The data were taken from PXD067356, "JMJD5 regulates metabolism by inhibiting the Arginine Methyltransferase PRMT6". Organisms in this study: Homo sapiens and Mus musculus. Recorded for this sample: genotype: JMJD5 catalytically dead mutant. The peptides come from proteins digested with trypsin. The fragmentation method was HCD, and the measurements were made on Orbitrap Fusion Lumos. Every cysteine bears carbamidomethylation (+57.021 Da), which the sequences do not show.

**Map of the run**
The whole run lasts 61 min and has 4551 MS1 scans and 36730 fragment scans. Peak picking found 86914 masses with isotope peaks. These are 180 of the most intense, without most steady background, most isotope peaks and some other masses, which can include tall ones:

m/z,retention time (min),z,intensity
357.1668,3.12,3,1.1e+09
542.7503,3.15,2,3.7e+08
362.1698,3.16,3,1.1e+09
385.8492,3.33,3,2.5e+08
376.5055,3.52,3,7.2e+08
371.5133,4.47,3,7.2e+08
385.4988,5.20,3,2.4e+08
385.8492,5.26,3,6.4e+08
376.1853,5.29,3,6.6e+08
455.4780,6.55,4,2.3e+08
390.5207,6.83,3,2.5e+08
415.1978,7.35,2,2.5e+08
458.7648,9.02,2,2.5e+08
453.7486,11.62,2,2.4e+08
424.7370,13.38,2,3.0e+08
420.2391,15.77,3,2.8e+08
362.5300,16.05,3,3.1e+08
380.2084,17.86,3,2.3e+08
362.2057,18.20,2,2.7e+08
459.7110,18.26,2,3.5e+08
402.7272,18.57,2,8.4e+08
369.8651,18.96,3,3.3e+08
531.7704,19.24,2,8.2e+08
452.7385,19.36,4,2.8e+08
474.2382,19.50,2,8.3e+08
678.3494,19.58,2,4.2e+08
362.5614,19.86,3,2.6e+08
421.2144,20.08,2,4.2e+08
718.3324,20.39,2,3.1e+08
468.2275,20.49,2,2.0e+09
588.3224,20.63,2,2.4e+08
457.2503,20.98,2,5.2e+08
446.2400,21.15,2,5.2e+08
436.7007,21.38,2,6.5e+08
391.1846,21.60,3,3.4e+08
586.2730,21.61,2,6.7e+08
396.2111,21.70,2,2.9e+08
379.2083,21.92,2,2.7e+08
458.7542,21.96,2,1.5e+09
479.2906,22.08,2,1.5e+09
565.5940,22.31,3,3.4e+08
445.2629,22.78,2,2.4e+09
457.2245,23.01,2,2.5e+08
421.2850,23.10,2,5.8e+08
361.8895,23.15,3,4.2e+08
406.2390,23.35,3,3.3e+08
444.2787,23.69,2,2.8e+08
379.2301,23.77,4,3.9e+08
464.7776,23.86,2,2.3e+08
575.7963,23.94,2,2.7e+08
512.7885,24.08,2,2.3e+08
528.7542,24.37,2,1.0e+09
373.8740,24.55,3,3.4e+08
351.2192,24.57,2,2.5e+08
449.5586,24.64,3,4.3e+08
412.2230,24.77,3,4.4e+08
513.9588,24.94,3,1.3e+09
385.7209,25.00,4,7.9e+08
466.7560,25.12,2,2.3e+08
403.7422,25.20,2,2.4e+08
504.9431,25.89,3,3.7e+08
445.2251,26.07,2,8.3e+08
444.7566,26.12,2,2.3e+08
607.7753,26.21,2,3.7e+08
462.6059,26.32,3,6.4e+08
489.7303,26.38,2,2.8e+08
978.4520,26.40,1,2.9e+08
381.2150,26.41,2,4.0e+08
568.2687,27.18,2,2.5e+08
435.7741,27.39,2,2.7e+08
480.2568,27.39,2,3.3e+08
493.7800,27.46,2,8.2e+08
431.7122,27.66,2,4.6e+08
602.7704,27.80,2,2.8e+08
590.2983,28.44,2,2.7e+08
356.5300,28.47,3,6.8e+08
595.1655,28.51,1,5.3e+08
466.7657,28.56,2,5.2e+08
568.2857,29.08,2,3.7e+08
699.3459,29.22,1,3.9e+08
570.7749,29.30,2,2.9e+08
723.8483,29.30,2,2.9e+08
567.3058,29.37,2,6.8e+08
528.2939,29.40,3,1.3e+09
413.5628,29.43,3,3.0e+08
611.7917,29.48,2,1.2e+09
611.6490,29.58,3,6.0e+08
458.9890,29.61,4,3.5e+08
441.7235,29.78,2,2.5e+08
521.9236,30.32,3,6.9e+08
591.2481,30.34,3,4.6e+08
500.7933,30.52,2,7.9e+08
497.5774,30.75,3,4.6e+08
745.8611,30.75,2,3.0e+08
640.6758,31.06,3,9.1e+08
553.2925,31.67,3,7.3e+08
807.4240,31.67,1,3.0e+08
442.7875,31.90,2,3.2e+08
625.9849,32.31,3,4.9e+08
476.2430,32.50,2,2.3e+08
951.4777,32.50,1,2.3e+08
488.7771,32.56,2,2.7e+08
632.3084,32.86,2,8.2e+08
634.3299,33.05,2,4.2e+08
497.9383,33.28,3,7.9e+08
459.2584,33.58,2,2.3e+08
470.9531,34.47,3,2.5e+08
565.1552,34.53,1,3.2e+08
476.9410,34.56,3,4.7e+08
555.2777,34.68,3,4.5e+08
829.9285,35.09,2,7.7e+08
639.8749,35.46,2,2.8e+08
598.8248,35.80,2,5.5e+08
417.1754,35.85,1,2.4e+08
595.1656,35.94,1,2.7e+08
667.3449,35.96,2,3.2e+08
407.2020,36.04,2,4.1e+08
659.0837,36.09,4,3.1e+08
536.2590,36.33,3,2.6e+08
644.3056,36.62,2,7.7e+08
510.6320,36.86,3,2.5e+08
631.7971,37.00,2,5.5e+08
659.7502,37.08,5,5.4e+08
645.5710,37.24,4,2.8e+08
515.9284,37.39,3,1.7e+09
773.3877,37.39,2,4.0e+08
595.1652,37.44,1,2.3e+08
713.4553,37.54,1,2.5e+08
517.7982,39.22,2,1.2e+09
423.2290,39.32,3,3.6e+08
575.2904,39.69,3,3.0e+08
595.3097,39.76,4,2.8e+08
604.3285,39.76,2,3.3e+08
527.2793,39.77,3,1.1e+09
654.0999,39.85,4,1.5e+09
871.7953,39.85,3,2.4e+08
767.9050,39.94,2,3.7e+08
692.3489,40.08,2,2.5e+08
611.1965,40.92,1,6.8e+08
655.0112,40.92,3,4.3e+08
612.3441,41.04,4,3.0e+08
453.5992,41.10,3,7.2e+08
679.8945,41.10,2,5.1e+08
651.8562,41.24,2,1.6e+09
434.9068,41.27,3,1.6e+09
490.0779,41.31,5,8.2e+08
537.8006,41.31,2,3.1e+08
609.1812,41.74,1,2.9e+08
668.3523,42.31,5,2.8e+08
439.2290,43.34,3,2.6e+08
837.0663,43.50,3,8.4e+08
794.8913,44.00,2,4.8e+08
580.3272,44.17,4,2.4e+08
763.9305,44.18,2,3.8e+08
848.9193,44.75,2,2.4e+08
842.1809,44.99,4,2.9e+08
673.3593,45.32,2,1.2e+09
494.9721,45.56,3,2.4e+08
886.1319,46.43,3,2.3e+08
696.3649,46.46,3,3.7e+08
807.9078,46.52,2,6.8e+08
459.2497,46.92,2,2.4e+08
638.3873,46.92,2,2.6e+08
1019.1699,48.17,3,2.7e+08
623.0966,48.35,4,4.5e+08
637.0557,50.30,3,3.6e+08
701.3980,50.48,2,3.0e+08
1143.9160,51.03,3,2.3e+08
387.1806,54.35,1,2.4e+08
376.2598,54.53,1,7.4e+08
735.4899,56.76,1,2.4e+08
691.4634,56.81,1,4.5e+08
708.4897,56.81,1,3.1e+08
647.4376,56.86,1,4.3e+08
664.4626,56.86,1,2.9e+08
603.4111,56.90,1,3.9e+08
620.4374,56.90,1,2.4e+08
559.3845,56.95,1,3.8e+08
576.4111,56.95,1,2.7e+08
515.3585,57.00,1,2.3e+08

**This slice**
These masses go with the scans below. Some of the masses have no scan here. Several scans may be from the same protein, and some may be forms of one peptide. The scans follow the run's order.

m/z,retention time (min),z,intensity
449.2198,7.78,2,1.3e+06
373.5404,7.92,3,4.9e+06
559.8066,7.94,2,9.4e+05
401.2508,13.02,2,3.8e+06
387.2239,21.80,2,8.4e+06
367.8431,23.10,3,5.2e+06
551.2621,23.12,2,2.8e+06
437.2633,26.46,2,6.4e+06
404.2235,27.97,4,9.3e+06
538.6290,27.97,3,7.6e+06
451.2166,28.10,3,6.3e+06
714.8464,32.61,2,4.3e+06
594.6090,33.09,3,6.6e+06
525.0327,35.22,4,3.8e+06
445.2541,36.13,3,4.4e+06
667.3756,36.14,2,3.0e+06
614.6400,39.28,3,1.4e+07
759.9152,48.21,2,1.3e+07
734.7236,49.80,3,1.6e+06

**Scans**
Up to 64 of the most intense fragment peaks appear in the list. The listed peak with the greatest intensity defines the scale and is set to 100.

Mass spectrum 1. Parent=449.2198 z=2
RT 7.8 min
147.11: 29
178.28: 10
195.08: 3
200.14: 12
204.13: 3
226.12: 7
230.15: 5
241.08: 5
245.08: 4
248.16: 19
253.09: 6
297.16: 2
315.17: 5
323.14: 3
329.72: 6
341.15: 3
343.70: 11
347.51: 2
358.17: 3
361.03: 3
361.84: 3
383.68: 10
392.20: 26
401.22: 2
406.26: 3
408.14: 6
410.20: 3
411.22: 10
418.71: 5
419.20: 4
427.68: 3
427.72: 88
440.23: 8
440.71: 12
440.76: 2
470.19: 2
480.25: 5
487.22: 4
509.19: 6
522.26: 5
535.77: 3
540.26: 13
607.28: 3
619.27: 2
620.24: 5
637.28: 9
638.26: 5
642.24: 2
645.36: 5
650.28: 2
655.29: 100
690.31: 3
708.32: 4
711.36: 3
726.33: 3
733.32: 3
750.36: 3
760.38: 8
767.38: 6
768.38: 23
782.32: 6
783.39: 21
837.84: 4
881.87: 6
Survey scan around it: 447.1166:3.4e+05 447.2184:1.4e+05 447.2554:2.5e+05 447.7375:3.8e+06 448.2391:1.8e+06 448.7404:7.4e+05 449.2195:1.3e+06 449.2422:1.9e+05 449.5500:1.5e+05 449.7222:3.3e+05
Putative IDs:
- [Carbamyl]-AKDEYTK: very likely
Peak labels: 147.11 -> y1; 248.16 -> y2; 411.22 -> y3; 540.26 -> y4; 655.29 -> y5; 783.39 -> y6; 392.20 -> y6²⁺; 358.17 -> b3; 487.22 -> b4; 650.28 -> b5; 230.15 -> y2-H2O; 522.26 -> y4-H2O; 637.28 -> y5-H2O; 383.68 -> y6-NH3²⁺; 226.12 -> b2-NH3; 341.15 -> b3-NH3; 470.19 -> b4-NH3; 440.71 -> p-NH3²⁺; 245.08 -> internal DE; 408.14 -> internal DEY; 509.19 -> internal DEYT

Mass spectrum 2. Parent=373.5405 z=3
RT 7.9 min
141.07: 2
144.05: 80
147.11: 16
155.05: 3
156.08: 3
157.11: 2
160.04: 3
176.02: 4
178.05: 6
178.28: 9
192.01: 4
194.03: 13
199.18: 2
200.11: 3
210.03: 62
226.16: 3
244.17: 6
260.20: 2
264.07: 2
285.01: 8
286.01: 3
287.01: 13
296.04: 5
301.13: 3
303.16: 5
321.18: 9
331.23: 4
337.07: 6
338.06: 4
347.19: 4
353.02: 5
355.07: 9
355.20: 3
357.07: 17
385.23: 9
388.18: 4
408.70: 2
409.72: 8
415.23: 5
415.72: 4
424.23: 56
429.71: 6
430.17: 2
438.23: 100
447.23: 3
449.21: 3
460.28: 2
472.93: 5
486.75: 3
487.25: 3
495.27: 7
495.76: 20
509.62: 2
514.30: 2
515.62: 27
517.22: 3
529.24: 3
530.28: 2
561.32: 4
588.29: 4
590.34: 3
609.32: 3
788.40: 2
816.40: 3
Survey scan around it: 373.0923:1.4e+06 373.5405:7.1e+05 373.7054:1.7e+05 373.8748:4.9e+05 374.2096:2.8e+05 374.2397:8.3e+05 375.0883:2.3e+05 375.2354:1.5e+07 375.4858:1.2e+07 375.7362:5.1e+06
Putative IDs:
- RYERVGGGPK: near certain
Peak labels: 147.11 -> y1; 244.17 -> y2; 415.23 -> y5; 514.30 -> y6; 449.21 -> b3; 303.16 -> b4²⁺; 409.72 -> b7²⁺; 438.23 -> b8²⁺; 486.75 -> b9²⁺; 226.16 -> y2-H2O; 588.29 -> b4-NH3; 429.71 -> b8-NH3²⁺

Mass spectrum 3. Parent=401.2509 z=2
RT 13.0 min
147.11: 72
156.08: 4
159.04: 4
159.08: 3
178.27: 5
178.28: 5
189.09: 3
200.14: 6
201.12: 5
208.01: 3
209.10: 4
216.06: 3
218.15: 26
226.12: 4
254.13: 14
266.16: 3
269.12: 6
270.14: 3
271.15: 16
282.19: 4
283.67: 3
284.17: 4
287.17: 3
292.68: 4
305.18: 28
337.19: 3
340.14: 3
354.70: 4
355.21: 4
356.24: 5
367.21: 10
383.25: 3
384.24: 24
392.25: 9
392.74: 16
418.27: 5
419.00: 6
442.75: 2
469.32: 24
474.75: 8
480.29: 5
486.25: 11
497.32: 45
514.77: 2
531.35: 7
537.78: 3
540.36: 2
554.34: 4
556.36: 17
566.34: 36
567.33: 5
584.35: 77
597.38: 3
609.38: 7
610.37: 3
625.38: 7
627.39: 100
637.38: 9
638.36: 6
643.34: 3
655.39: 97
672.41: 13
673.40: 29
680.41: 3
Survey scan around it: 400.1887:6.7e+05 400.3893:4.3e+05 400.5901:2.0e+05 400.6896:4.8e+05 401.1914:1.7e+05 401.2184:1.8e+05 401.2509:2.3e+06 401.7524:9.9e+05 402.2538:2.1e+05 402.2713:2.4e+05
Putative IDs:
- NRLISAK: near certain
Peak labels: 147.11 -> y1; 218.15 -> y2; 305.18 -> y3; 418.27 -> y4; 531.35 -> y5; 271.15 -> b2; 384.24 -> b3; 497.32 -> b4; 584.35 -> b5; 292.68 -> b5²⁺; 655.39 -> b6; 200.14 -> y2-H2O; 201.12 -> y2-NH3; 287.17 -> y3-H2O; 254.13 -> b2-NH3; 367.21 -> b3-NH3; 480.29 -> b4-NH3; 566.34 -> b5-H2O; 283.67 -> b5-H2O²⁺; 637.38 -> b6-H2O; 638.36 -> b6-NH3; 356.24 -> a3; 469.32 -> a4; 556.36 -> a5; 627.39 -> a6; 392.25 -> p-H2O²⁺; 392.74 -> p-NH3²⁺; 159.08 -> internal SA

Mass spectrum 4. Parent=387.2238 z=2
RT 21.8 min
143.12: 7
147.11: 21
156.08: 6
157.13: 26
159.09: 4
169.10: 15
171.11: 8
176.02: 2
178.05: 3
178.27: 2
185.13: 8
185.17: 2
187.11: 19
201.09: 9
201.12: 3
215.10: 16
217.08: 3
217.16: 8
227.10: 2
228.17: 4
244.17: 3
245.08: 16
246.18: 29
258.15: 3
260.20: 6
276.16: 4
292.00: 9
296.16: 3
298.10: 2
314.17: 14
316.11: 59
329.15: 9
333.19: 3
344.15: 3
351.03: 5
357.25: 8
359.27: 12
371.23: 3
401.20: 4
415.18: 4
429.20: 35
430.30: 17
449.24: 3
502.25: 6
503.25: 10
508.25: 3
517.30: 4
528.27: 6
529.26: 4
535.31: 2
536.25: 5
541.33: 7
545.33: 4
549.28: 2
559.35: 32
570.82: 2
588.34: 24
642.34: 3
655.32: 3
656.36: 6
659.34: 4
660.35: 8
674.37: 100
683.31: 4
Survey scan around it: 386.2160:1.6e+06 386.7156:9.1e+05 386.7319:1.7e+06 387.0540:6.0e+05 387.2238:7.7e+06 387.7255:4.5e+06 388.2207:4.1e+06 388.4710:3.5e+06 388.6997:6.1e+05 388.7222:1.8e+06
Putative IDs:
- VDEALVK: near certain
Peak labels: 147.11 -> y1; 246.18 -> y2; 359.27 -> y3; 430.30 -> y4; 559.35 -> y5; 674.37 -> y6; 215.10 -> b2; 344.15 -> b3; 415.18 -> b4; 528.27 -> b5; 228.17 -> y2-H2O; 541.33 -> y5-H2O; 656.36 -> y6-H2O; 187.11 -> a2; 157.13 -> internal AL-CO; 185.13 -> internal AL; 201.09 -> internal EA; 217.08 -> internal DE-CO; 245.08 -> internal DE; 296.16 -> internal EAL-H2O; 298.10 -> internal DEA-H2O; 314.17 -> internal EAL; 316.11 -> internal DEA; 429.20 -> internal DEAL

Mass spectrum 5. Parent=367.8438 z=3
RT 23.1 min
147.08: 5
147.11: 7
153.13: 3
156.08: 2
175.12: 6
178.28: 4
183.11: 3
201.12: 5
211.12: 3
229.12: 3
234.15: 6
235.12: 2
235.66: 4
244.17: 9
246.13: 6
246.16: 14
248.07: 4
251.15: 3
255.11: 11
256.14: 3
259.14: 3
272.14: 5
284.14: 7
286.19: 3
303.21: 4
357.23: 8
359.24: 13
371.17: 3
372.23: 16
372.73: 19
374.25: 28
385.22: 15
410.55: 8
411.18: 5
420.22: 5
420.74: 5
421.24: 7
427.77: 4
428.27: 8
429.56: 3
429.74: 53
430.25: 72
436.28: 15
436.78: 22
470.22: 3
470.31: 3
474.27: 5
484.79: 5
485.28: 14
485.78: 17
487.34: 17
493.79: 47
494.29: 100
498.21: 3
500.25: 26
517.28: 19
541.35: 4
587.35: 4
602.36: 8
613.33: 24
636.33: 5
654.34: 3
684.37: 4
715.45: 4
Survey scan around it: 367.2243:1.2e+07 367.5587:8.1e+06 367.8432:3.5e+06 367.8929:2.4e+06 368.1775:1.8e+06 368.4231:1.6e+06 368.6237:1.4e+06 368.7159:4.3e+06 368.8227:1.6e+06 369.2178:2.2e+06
Putative IDs:
- SSCLHPWSK: very likely
Peak labels: 147.11 -> y1; 234.15 -> y2; 420.22 -> y3; 517.28 -> y4; 259.14 -> y4²⁺; 654.34 -> y5; 500.25 -> y4-NH3; 636.33 -> y5-H2O; 147.08 -> a2
Likely co-fragmented peptide: LDRLDLARK/3 at m/z 367.22, with 229.12 -> b2; 303.21 -> y2; 374.25 -> y3; 385.22 -> b3; 487.34 -> y4; 602.36 -> y5; 613.33 -> b5; 715.45 -> y6

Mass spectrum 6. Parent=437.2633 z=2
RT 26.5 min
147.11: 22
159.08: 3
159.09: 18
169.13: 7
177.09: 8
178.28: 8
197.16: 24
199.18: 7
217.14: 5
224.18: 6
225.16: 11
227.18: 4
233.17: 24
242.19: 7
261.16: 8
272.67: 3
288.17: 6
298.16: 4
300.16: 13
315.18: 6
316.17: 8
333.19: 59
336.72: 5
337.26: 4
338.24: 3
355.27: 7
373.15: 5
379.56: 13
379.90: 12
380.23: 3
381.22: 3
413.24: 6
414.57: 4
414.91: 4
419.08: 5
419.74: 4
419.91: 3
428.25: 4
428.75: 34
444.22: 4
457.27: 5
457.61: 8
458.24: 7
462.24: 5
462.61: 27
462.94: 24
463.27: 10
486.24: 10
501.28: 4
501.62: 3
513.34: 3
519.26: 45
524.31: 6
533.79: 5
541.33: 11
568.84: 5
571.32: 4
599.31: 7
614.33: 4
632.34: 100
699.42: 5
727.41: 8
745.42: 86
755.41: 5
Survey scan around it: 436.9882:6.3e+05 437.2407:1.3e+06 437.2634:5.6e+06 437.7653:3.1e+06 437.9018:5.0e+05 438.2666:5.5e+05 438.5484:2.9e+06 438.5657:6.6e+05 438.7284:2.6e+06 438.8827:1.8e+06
Putative IDs:
- KLIGEWK: near certain
Peak labels: 147.11 -> y1; 333.19 -> y2; 462.24 -> y3; 519.26 -> y4; 632.34 -> y5; 745.42 -> y6; 242.19 -> b2; 355.27 -> b3; 541.33 -> b5; 727.41 -> b6; 315.18 -> y2-H2O; 316.17 -> y2-NH3; 444.22 -> y3-H2O; 614.33 -> y5-H2O; 224.18 -> b2-H2O; 225.16 -> b2-NH3; 337.26 -> b3-H2O; 338.24 -> b3-NH3; 524.31 -> b5-NH3; 513.34 -> a5; 699.42 -> a6; 428.25 -> p-H2O²⁺; 428.75 -> p-NH3²⁺; 199.18 -> internal LI-CO; 227.18 -> internal LI; 300.16 -> internal IGE; 373.15 -> internal GEW; 413.24 -> internal LIGE; 486.24 -> internal IGEW; 159.09 -> W immonium

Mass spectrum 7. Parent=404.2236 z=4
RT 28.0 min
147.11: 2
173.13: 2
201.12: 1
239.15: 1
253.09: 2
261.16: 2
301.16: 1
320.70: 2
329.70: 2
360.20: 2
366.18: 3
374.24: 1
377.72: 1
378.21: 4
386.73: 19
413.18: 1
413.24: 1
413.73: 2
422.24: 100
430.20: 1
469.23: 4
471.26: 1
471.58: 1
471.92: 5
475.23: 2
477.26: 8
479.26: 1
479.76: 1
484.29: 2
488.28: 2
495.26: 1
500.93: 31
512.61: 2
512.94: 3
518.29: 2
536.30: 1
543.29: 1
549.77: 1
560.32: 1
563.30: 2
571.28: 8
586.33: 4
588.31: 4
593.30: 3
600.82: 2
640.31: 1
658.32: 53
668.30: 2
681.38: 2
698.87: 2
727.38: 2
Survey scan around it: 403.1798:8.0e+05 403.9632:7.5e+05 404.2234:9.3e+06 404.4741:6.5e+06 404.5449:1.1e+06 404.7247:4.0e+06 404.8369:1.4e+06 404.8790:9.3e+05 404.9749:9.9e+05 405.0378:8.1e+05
Putative IDs:
- LSGREIDVRIDRNA: near certain
Peak labels: 360.20 -> y3; 475.23 -> y4; 588.31 -> y5; 422.24 -> y7²⁺; 479.76 -> y8²⁺; 536.30 -> y9²⁺; 600.82 -> y10²⁺; 471.92 -> y12³⁺; 500.93 -> y13³⁺; 201.12 -> b2; 543.29 -> b5; 571.28 -> y5-NH3; 727.38 -> y6-NH3; 413.24 -> y7-H2O²⁺; 413.73 -> y7-NH3²⁺; 698.87 -> y12-NH3²⁺; 173.13 -> a2; 301.16 -> internal SGR; 430.20 -> internal SGRE; 484.29 -> internal IDVR
Likely co-fragmented peptide: LDHINMNLNK/3 at m/z 404.54, with 147.11 -> y1; 261.16 -> y2; 366.18 -> b3; 374.24 -> y3; 479.26 -> b4; 488.28 -> y4; 593.30 -> b5

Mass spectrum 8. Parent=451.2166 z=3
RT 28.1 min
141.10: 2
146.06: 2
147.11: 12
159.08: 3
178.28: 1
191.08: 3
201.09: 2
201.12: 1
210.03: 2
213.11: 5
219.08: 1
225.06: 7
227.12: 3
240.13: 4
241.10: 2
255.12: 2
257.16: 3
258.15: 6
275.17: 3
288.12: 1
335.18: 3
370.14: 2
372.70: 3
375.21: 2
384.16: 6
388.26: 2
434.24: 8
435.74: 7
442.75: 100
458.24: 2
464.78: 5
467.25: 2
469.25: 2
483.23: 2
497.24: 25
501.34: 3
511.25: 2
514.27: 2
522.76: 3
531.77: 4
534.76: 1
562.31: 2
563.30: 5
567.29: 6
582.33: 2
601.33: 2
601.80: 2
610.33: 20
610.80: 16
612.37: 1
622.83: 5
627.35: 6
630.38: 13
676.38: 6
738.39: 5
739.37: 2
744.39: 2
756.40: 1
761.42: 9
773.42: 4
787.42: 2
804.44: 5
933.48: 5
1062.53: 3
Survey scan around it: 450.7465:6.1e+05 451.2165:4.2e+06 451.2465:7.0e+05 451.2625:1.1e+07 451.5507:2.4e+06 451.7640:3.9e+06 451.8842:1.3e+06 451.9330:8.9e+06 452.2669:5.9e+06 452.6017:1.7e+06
Putative IDs:
- MSAEEQLERMK: near certain
Peak labels: 147.11 -> y1; 563.30 -> y4; 676.38 -> y5; 804.44 -> y6; 933.48 -> y7; 467.25 -> y7²⁺; 1062.53 -> y8; 531.77 -> y8²⁺; 567.29 -> y9²⁺; 610.80 -> y10²⁺; 219.08 -> b2; 787.42 -> y6-NH3; 458.24 -> y7-H2O²⁺; 522.76 -> y8-H2O²⁺; 601.80 -> y10-H2O²⁺; 191.08 -> a2; 288.12 -> internal SAE

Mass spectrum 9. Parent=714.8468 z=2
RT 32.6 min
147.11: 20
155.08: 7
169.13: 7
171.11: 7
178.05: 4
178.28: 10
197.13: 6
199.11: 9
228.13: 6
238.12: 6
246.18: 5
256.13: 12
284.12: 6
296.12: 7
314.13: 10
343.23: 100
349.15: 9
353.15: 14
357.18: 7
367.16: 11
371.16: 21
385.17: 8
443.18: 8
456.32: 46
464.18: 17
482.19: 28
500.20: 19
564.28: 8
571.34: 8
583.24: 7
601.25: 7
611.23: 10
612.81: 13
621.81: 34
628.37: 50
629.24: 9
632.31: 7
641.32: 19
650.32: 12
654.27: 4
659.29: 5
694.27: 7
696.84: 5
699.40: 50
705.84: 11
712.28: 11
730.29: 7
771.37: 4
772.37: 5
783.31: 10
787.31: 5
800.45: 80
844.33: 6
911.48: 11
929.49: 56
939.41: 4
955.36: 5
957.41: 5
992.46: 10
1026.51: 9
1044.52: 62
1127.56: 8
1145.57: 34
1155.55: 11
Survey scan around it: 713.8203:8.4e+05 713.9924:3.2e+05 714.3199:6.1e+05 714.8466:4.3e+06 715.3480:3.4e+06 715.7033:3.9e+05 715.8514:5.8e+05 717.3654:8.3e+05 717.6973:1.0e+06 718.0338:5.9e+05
Putative IDs:
- [Acetyl]-SGPTDETAGDLPVK: near certain
Peak labels: 147.11 -> y1; 246.18 -> y2; 343.23 -> y3; 456.32 -> y4; 571.34 -> y5; 628.37 -> y6; 699.40 -> y7; 800.45 -> y8; 929.49 -> y9; 1044.52 -> y10; 1145.57 -> y11; 621.81 -> y12²⁺; 650.32 -> y13²⁺; 284.12 -> b3; 385.17 -> b4; 500.20 -> b5; 629.24 -> b6; 730.29 -> b7; 911.48 -> y9-H2O; 1026.51 -> y10-H2O; 1127.56 -> y11-H2O; 564.28 -> y11-H2O²⁺; 612.81 -> y12-H2O²⁺; 641.32 -> y13-H2O²⁺; 367.16 -> b4-H2O; 482.19 -> b5-H2O; 611.23 -> b6-H2O; 712.28 -> b7-H2O; 783.31 -> b8-H2O; 955.36 -> b10-H2O; 256.13 -> a3; 357.18 -> a4; 601.25 -> a6; 705.84 -> p-H2O²⁺; 155.08 -> internal GP; 169.13 -> internal PV-CO; 171.11 -> internal PT-CO; 197.13 -> internal PV; 199.11 -> internal PT; 296.12 -> internal PTD-H2O; 314.13 -> internal PTD; 371.16 -> internal GPTD; 443.18 -> internal PTDE

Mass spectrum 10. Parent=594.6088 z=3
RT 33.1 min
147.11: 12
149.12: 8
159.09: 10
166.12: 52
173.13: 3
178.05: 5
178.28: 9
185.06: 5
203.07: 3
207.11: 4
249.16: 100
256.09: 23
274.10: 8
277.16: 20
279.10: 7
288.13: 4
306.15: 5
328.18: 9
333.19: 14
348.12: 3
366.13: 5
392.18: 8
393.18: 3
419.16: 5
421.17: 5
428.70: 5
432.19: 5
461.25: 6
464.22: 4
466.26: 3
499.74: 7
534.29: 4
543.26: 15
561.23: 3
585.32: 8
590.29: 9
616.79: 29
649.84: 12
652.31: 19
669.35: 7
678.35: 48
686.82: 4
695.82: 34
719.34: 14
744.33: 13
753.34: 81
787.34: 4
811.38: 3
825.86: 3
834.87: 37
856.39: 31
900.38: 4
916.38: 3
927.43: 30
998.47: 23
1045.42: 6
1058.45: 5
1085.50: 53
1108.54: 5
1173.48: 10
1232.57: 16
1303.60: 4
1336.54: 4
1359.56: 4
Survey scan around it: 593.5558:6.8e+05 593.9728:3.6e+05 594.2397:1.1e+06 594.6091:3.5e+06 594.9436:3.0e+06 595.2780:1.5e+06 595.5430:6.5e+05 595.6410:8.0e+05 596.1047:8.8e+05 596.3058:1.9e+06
Putative IDs:
- LYDSAFSAAHEEQWK: near certain
Peak labels: 147.11 -> y1; 333.19 -> y2; 461.25 -> y3; 590.29 -> y4; 719.34 -> y5; 856.39 -> y6; 428.70 -> y6²⁺; 927.43 -> y7; 464.22 -> y7²⁺; 998.47 -> y8; 499.74 -> y8²⁺; 1085.50 -> y9; 543.26 -> y9²⁺; 1232.57 -> y10; 616.79 -> y10²⁺; 1303.60 -> y11; 652.31 -> y11²⁺; 695.82 -> y12²⁺; 753.34 -> y13²⁺; 834.87 -> y14²⁺; 277.16 -> b2; 392.18 -> b3; 686.82 -> y12-H2O²⁺; 744.33 -> y13-H2O²⁺; 825.86 -> y14-H2O²⁺; 249.16 -> a2; 185.06 -> internal DS-H2O; 203.07 -> internal DS; 256.09 -> internal DSA-H2O; 274.10 -> internal DSA; 279.10 -> internal YD; 288.13 -> internal SAF-H2O; 306.15 -> internal SAF; 348.12 -> internal YDS-H2O; 366.13 -> internal YDS; 393.18 -> internal SAFS; 421.17 -> internal DSAF; 159.09 -> W immonium

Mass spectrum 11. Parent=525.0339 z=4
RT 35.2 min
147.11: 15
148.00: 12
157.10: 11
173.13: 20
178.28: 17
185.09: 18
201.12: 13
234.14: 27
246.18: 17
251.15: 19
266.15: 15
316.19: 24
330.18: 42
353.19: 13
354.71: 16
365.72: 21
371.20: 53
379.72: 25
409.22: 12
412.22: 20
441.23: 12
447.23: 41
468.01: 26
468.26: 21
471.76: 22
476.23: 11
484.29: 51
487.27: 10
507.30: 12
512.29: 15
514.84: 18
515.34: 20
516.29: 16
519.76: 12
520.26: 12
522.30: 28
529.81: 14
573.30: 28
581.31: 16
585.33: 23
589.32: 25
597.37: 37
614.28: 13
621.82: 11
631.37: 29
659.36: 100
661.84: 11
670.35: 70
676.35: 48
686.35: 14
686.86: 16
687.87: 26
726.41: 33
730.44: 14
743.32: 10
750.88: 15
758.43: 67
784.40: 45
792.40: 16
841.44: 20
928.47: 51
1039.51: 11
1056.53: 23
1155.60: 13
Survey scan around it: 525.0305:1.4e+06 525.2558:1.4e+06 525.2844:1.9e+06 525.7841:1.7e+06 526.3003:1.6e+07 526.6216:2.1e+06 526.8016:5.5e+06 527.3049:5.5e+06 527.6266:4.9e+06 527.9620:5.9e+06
Putative IDs:
- ASLHLHVPSVQSDELLHSK: near certain
Peak labels: 147.11 -> y1; 234.14 -> y2; 371.20 -> y3; 484.29 -> y4; 597.37 -> y5; 726.41 -> y6; 841.44 -> y7; 928.47 -> y8; 1056.53 -> y9; 1155.60 -> y10; 621.82 -> y11²⁺; 670.35 -> y12²⁺; 447.23 -> y12³⁺; 409.22 -> b4; 522.30 -> b5; 659.36 -> b6; 330.18 -> b6²⁺; 758.43 -> b7; 379.72 -> b7²⁺; 471.76 -> b9²⁺; 585.33 -> b11²⁺; 686.35 -> b13²⁺; 750.88 -> b14²⁺; 353.19 -> y3-H2O; 354.71 -> y6-H2O²⁺; 412.22 -> y7-H2O²⁺; 1039.51 -> y9-NH3; 519.76 -> y9-H2O²⁺; 520.26 -> y9-NH3²⁺; 661.84 -> y12-NH3²⁺; 512.29 -> b10-H2O²⁺; 631.37 -> a6; 730.44 -> a7; 157.10 -> internal PS-CO; 173.13 -> internal SL-CO; 185.09 -> internal PS; 201.12 -> internal SL; 251.15 -> internal LH; 614.28 -> internal PSVQSD; 686.86 -> b13²⁺ isotope

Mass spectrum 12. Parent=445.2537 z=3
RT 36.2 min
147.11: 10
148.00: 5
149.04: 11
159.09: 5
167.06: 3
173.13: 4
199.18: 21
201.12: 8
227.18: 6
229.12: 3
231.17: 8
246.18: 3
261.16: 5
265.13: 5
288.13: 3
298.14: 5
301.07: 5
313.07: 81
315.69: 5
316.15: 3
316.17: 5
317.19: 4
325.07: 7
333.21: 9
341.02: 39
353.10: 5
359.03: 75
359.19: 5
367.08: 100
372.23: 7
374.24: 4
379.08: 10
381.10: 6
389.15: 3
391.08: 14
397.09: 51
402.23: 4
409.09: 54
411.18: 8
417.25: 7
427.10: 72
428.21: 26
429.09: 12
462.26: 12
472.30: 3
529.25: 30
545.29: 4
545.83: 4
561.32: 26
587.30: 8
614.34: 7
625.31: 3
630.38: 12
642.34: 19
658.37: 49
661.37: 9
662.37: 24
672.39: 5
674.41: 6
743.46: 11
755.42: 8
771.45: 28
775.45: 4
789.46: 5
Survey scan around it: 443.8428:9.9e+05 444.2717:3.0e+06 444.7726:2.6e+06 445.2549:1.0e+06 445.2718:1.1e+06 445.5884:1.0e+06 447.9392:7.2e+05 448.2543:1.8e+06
Putative IDs:
- ENFRILVESVK: very likely
Peak labels: 147.11 -> y1; 246.18 -> y2; 333.21 -> y3; 462.26 -> y4; 561.32 -> y5; 674.41 -> y6; 472.30 -> y8²⁺; 545.83 -> y9²⁺; 529.25 -> b4-H2O; 265.13 -> b4-H2O²⁺; 642.34 -> b5-H2O; 755.42 -> b6-H2O

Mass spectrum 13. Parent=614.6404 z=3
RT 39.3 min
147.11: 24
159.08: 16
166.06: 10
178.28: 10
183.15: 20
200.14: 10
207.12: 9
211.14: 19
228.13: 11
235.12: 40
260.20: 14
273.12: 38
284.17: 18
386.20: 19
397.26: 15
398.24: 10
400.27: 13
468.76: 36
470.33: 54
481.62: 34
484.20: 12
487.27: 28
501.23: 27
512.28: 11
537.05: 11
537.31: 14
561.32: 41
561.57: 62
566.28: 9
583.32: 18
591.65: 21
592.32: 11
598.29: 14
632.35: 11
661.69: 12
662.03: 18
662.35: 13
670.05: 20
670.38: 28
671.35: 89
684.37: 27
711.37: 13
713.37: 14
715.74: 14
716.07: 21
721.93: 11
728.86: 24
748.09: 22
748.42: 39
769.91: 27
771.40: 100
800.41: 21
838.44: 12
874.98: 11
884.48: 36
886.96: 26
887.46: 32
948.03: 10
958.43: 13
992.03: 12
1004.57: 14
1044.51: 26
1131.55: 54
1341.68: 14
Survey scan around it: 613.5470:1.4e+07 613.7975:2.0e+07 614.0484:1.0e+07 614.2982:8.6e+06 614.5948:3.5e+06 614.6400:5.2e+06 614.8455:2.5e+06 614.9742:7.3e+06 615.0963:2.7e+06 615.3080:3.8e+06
Putative IDs:
- TGNLDPLSCISTADLHK: near certain
Peak labels: 147.11 -> y1; 284.17 -> y2; 397.26 -> y3; 512.28 -> y4; 583.32 -> y5; 684.37 -> y6; 771.40 -> y7; 884.48 -> y8; 1044.51 -> y9; 1131.55 -> y10; 566.28 -> y10²⁺; 1341.68 -> y12; 671.35 -> y12²⁺; 728.86 -> y13²⁺; 159.08 -> b2; 273.12 -> b3; 386.20 -> b4; 501.23 -> b5; 598.29 -> b6; 711.37 -> b7; 958.43 -> b9; 484.20 -> b5-NH3; 183.15 -> internal PL-CO; 200.14 -> internal NL-CO; 211.14 -> internal PL; 228.13 -> internal NL

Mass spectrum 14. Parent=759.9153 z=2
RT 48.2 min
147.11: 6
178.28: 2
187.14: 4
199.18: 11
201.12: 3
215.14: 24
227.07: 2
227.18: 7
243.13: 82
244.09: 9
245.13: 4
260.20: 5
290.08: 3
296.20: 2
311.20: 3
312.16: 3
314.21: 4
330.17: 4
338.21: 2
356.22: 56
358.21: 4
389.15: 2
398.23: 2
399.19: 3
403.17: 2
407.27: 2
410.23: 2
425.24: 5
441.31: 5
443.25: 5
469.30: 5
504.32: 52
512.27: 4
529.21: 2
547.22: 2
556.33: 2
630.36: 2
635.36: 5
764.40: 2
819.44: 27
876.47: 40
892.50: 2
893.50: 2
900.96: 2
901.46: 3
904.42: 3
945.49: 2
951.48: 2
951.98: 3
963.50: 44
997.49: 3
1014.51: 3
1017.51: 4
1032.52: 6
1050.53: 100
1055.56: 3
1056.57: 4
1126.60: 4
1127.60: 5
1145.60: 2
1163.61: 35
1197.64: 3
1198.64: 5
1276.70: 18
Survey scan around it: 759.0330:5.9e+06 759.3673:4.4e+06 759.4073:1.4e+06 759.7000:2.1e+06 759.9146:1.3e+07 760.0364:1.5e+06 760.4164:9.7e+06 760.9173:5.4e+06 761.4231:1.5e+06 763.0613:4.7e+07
Putative IDs:
- LELLSSGPSMPFIK: near certain
Peak labels: 147.11 -> y1; 260.20 -> y2; 407.27 -> y3; 504.32 -> y4; 635.36 -> y5; 819.44 -> y7; 410.23 -> y7²⁺; 876.47 -> y8; 963.50 -> y9; 1050.53 -> y10; 1163.61 -> y11; 1276.70 -> y12; 243.13 -> b2; 356.22 -> b3; 469.30 -> b4; 556.33 -> b5; 945.49 -> y9-H2O; 1032.52 -> y10-H2O; 1145.60 -> y11-H2O; 338.21 -> b3-H2O; 215.14 -> a2; 441.31 -> a4; 199.18 -> internal LL-CO; 201.12 -> internal LS; 227.18 -> internal LL; 245.13 -> internal PF; 296.20 -> internal LLS-H2O; 314.21 -> internal LLS; 358.21 -> internal PFI; 443.25 -> internal ELLS
Likely co-fragmented peptide: DQMTCLDTLAAYYVQQARK/3 at m/z 759.03, with 244.09 -> b2; 892.50 -> y7; 1055.56 -> y8; 1126.60 -> y9; 1197.64 -> y10

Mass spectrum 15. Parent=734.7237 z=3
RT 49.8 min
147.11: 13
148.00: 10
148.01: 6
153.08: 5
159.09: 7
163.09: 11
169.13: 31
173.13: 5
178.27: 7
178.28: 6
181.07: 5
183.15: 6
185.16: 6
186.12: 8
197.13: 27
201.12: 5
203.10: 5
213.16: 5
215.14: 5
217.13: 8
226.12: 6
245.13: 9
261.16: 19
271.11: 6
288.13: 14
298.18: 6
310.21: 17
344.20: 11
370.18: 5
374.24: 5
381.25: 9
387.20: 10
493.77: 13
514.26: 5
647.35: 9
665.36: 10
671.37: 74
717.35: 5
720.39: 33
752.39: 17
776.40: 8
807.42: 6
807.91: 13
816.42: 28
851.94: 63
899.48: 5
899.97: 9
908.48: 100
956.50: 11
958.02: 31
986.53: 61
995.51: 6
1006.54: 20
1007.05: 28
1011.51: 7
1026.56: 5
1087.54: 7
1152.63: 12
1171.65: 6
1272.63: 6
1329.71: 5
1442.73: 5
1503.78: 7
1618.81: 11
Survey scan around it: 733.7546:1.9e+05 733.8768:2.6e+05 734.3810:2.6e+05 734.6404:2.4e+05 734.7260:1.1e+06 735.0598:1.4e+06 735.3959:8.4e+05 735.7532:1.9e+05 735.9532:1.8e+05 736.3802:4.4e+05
Putative IDs:
- [Carbamyl]-FPVLAQSSGTGKPLESWINK: toss-up
Peak labels: 147.11 -> y1; 261.16 -> y2; 374.24 -> y3; 647.35 -> y5; 776.40 -> y6; 986.53 -> y8; 493.77 -> y8²⁺; 1171.65 -> y10; 1329.71 -> y12; 665.36 -> y12²⁺; 1503.78 -> y14; 752.39 -> y14²⁺; 816.42 -> y15²⁺; 851.94 -> y16²⁺; 908.48 -> y17²⁺; 958.02 -> y18²⁺; 1006.54 -> y19²⁺; 671.37 -> y19³⁺; 288.13 -> b2; 387.20 -> b3; 807.42 -> y15-H2O²⁺; 807.91 -> y15-NH3²⁺; 899.48 -> y17-H2O²⁺; 899.97 -> y17-NH3²⁺; 163.09 -> a1; 169.13 -> internal PV-CO; 185.16 -> internal VL-CO; 186.12 -> internal GK; 197.13 -> internal PV; 213.16 -> internal VL; 310.21 -> internal PVL; 381.25 -> internal PVLA; 159.09 -> W immonium; 1007.05 -> y19²⁺ isotope

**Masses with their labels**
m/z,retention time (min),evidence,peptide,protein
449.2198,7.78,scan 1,[Carbamyl]-AKDEYTK,DCP1B
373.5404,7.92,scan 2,RYERVGGGPK,RPGRIP1L
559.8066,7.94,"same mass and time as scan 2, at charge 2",RYERVGGGPK,RPGRIP1L
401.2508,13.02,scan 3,NRLISAK,RPGRIP1L (or a close relative)
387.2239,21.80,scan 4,VDEALVK,MED13 (or a close relative)
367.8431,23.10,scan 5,SSCLHPWSK,MED13
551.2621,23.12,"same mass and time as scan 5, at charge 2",SSCLHPWSK,MED13
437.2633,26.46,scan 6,KLIGEWK,MED13
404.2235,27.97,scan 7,LSGREIDVRIDRNA,HNRNPM (or a close relative)
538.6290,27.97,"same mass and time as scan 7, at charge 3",LSGREIDVRIDRNA,HNRNPM (or a close relative)
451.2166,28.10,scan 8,MSAEEQLERMK,PLEKHA7
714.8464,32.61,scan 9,[Acetyl]-SGPTDETAGDLPVK,RPGRIP1L
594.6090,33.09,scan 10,LYDSAFSAAHEEQWK,RPGRIP1L
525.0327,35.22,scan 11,ASLHLHVPSVQSDELLHSK,MED13
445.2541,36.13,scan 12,ENFRILVESVK,PLEKHA7
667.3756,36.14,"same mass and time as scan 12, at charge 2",ENFRILVESVK,PLEKHA7
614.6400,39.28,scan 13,TGNLDPLSCISTADLHK,MED13
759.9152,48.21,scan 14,LELLSSGPSMPFIK,MED13
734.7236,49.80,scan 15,[Carbamyl]-FPVLAQSSGTGKPLESWINK (only a guess),"DCP1B, if the peptide is right"

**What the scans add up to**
- Scans 2, 3, 9 and 10: 4 peptides of Protein fantom (RPGRIP1L, Q68CZ1). These scans cover residues 2-15, 91-100, 131-137 and 365-379 of its 1315 residues. 1 of the peptides could also come from a close relative.
- Scans 4, 5, 6, 11, 13 and 14: 6 peptides of Mediator of RNA polymerase II transcription subunit 13 (MED13, Q9UHV7). These scans cover residues 231-237, 816-832, 948-961, 1251-1266 and 2098-2116 of its 2174 residues. 1 of the peptides could also come from a close relative.
- Scans 8 and 12: 2 peptides of Pleckstrin homology domain-containing family A member 7 (PLEKHA7, Q6IQ23). These scans cover residues 827-837 and 1071-1081 of its 1121 residues.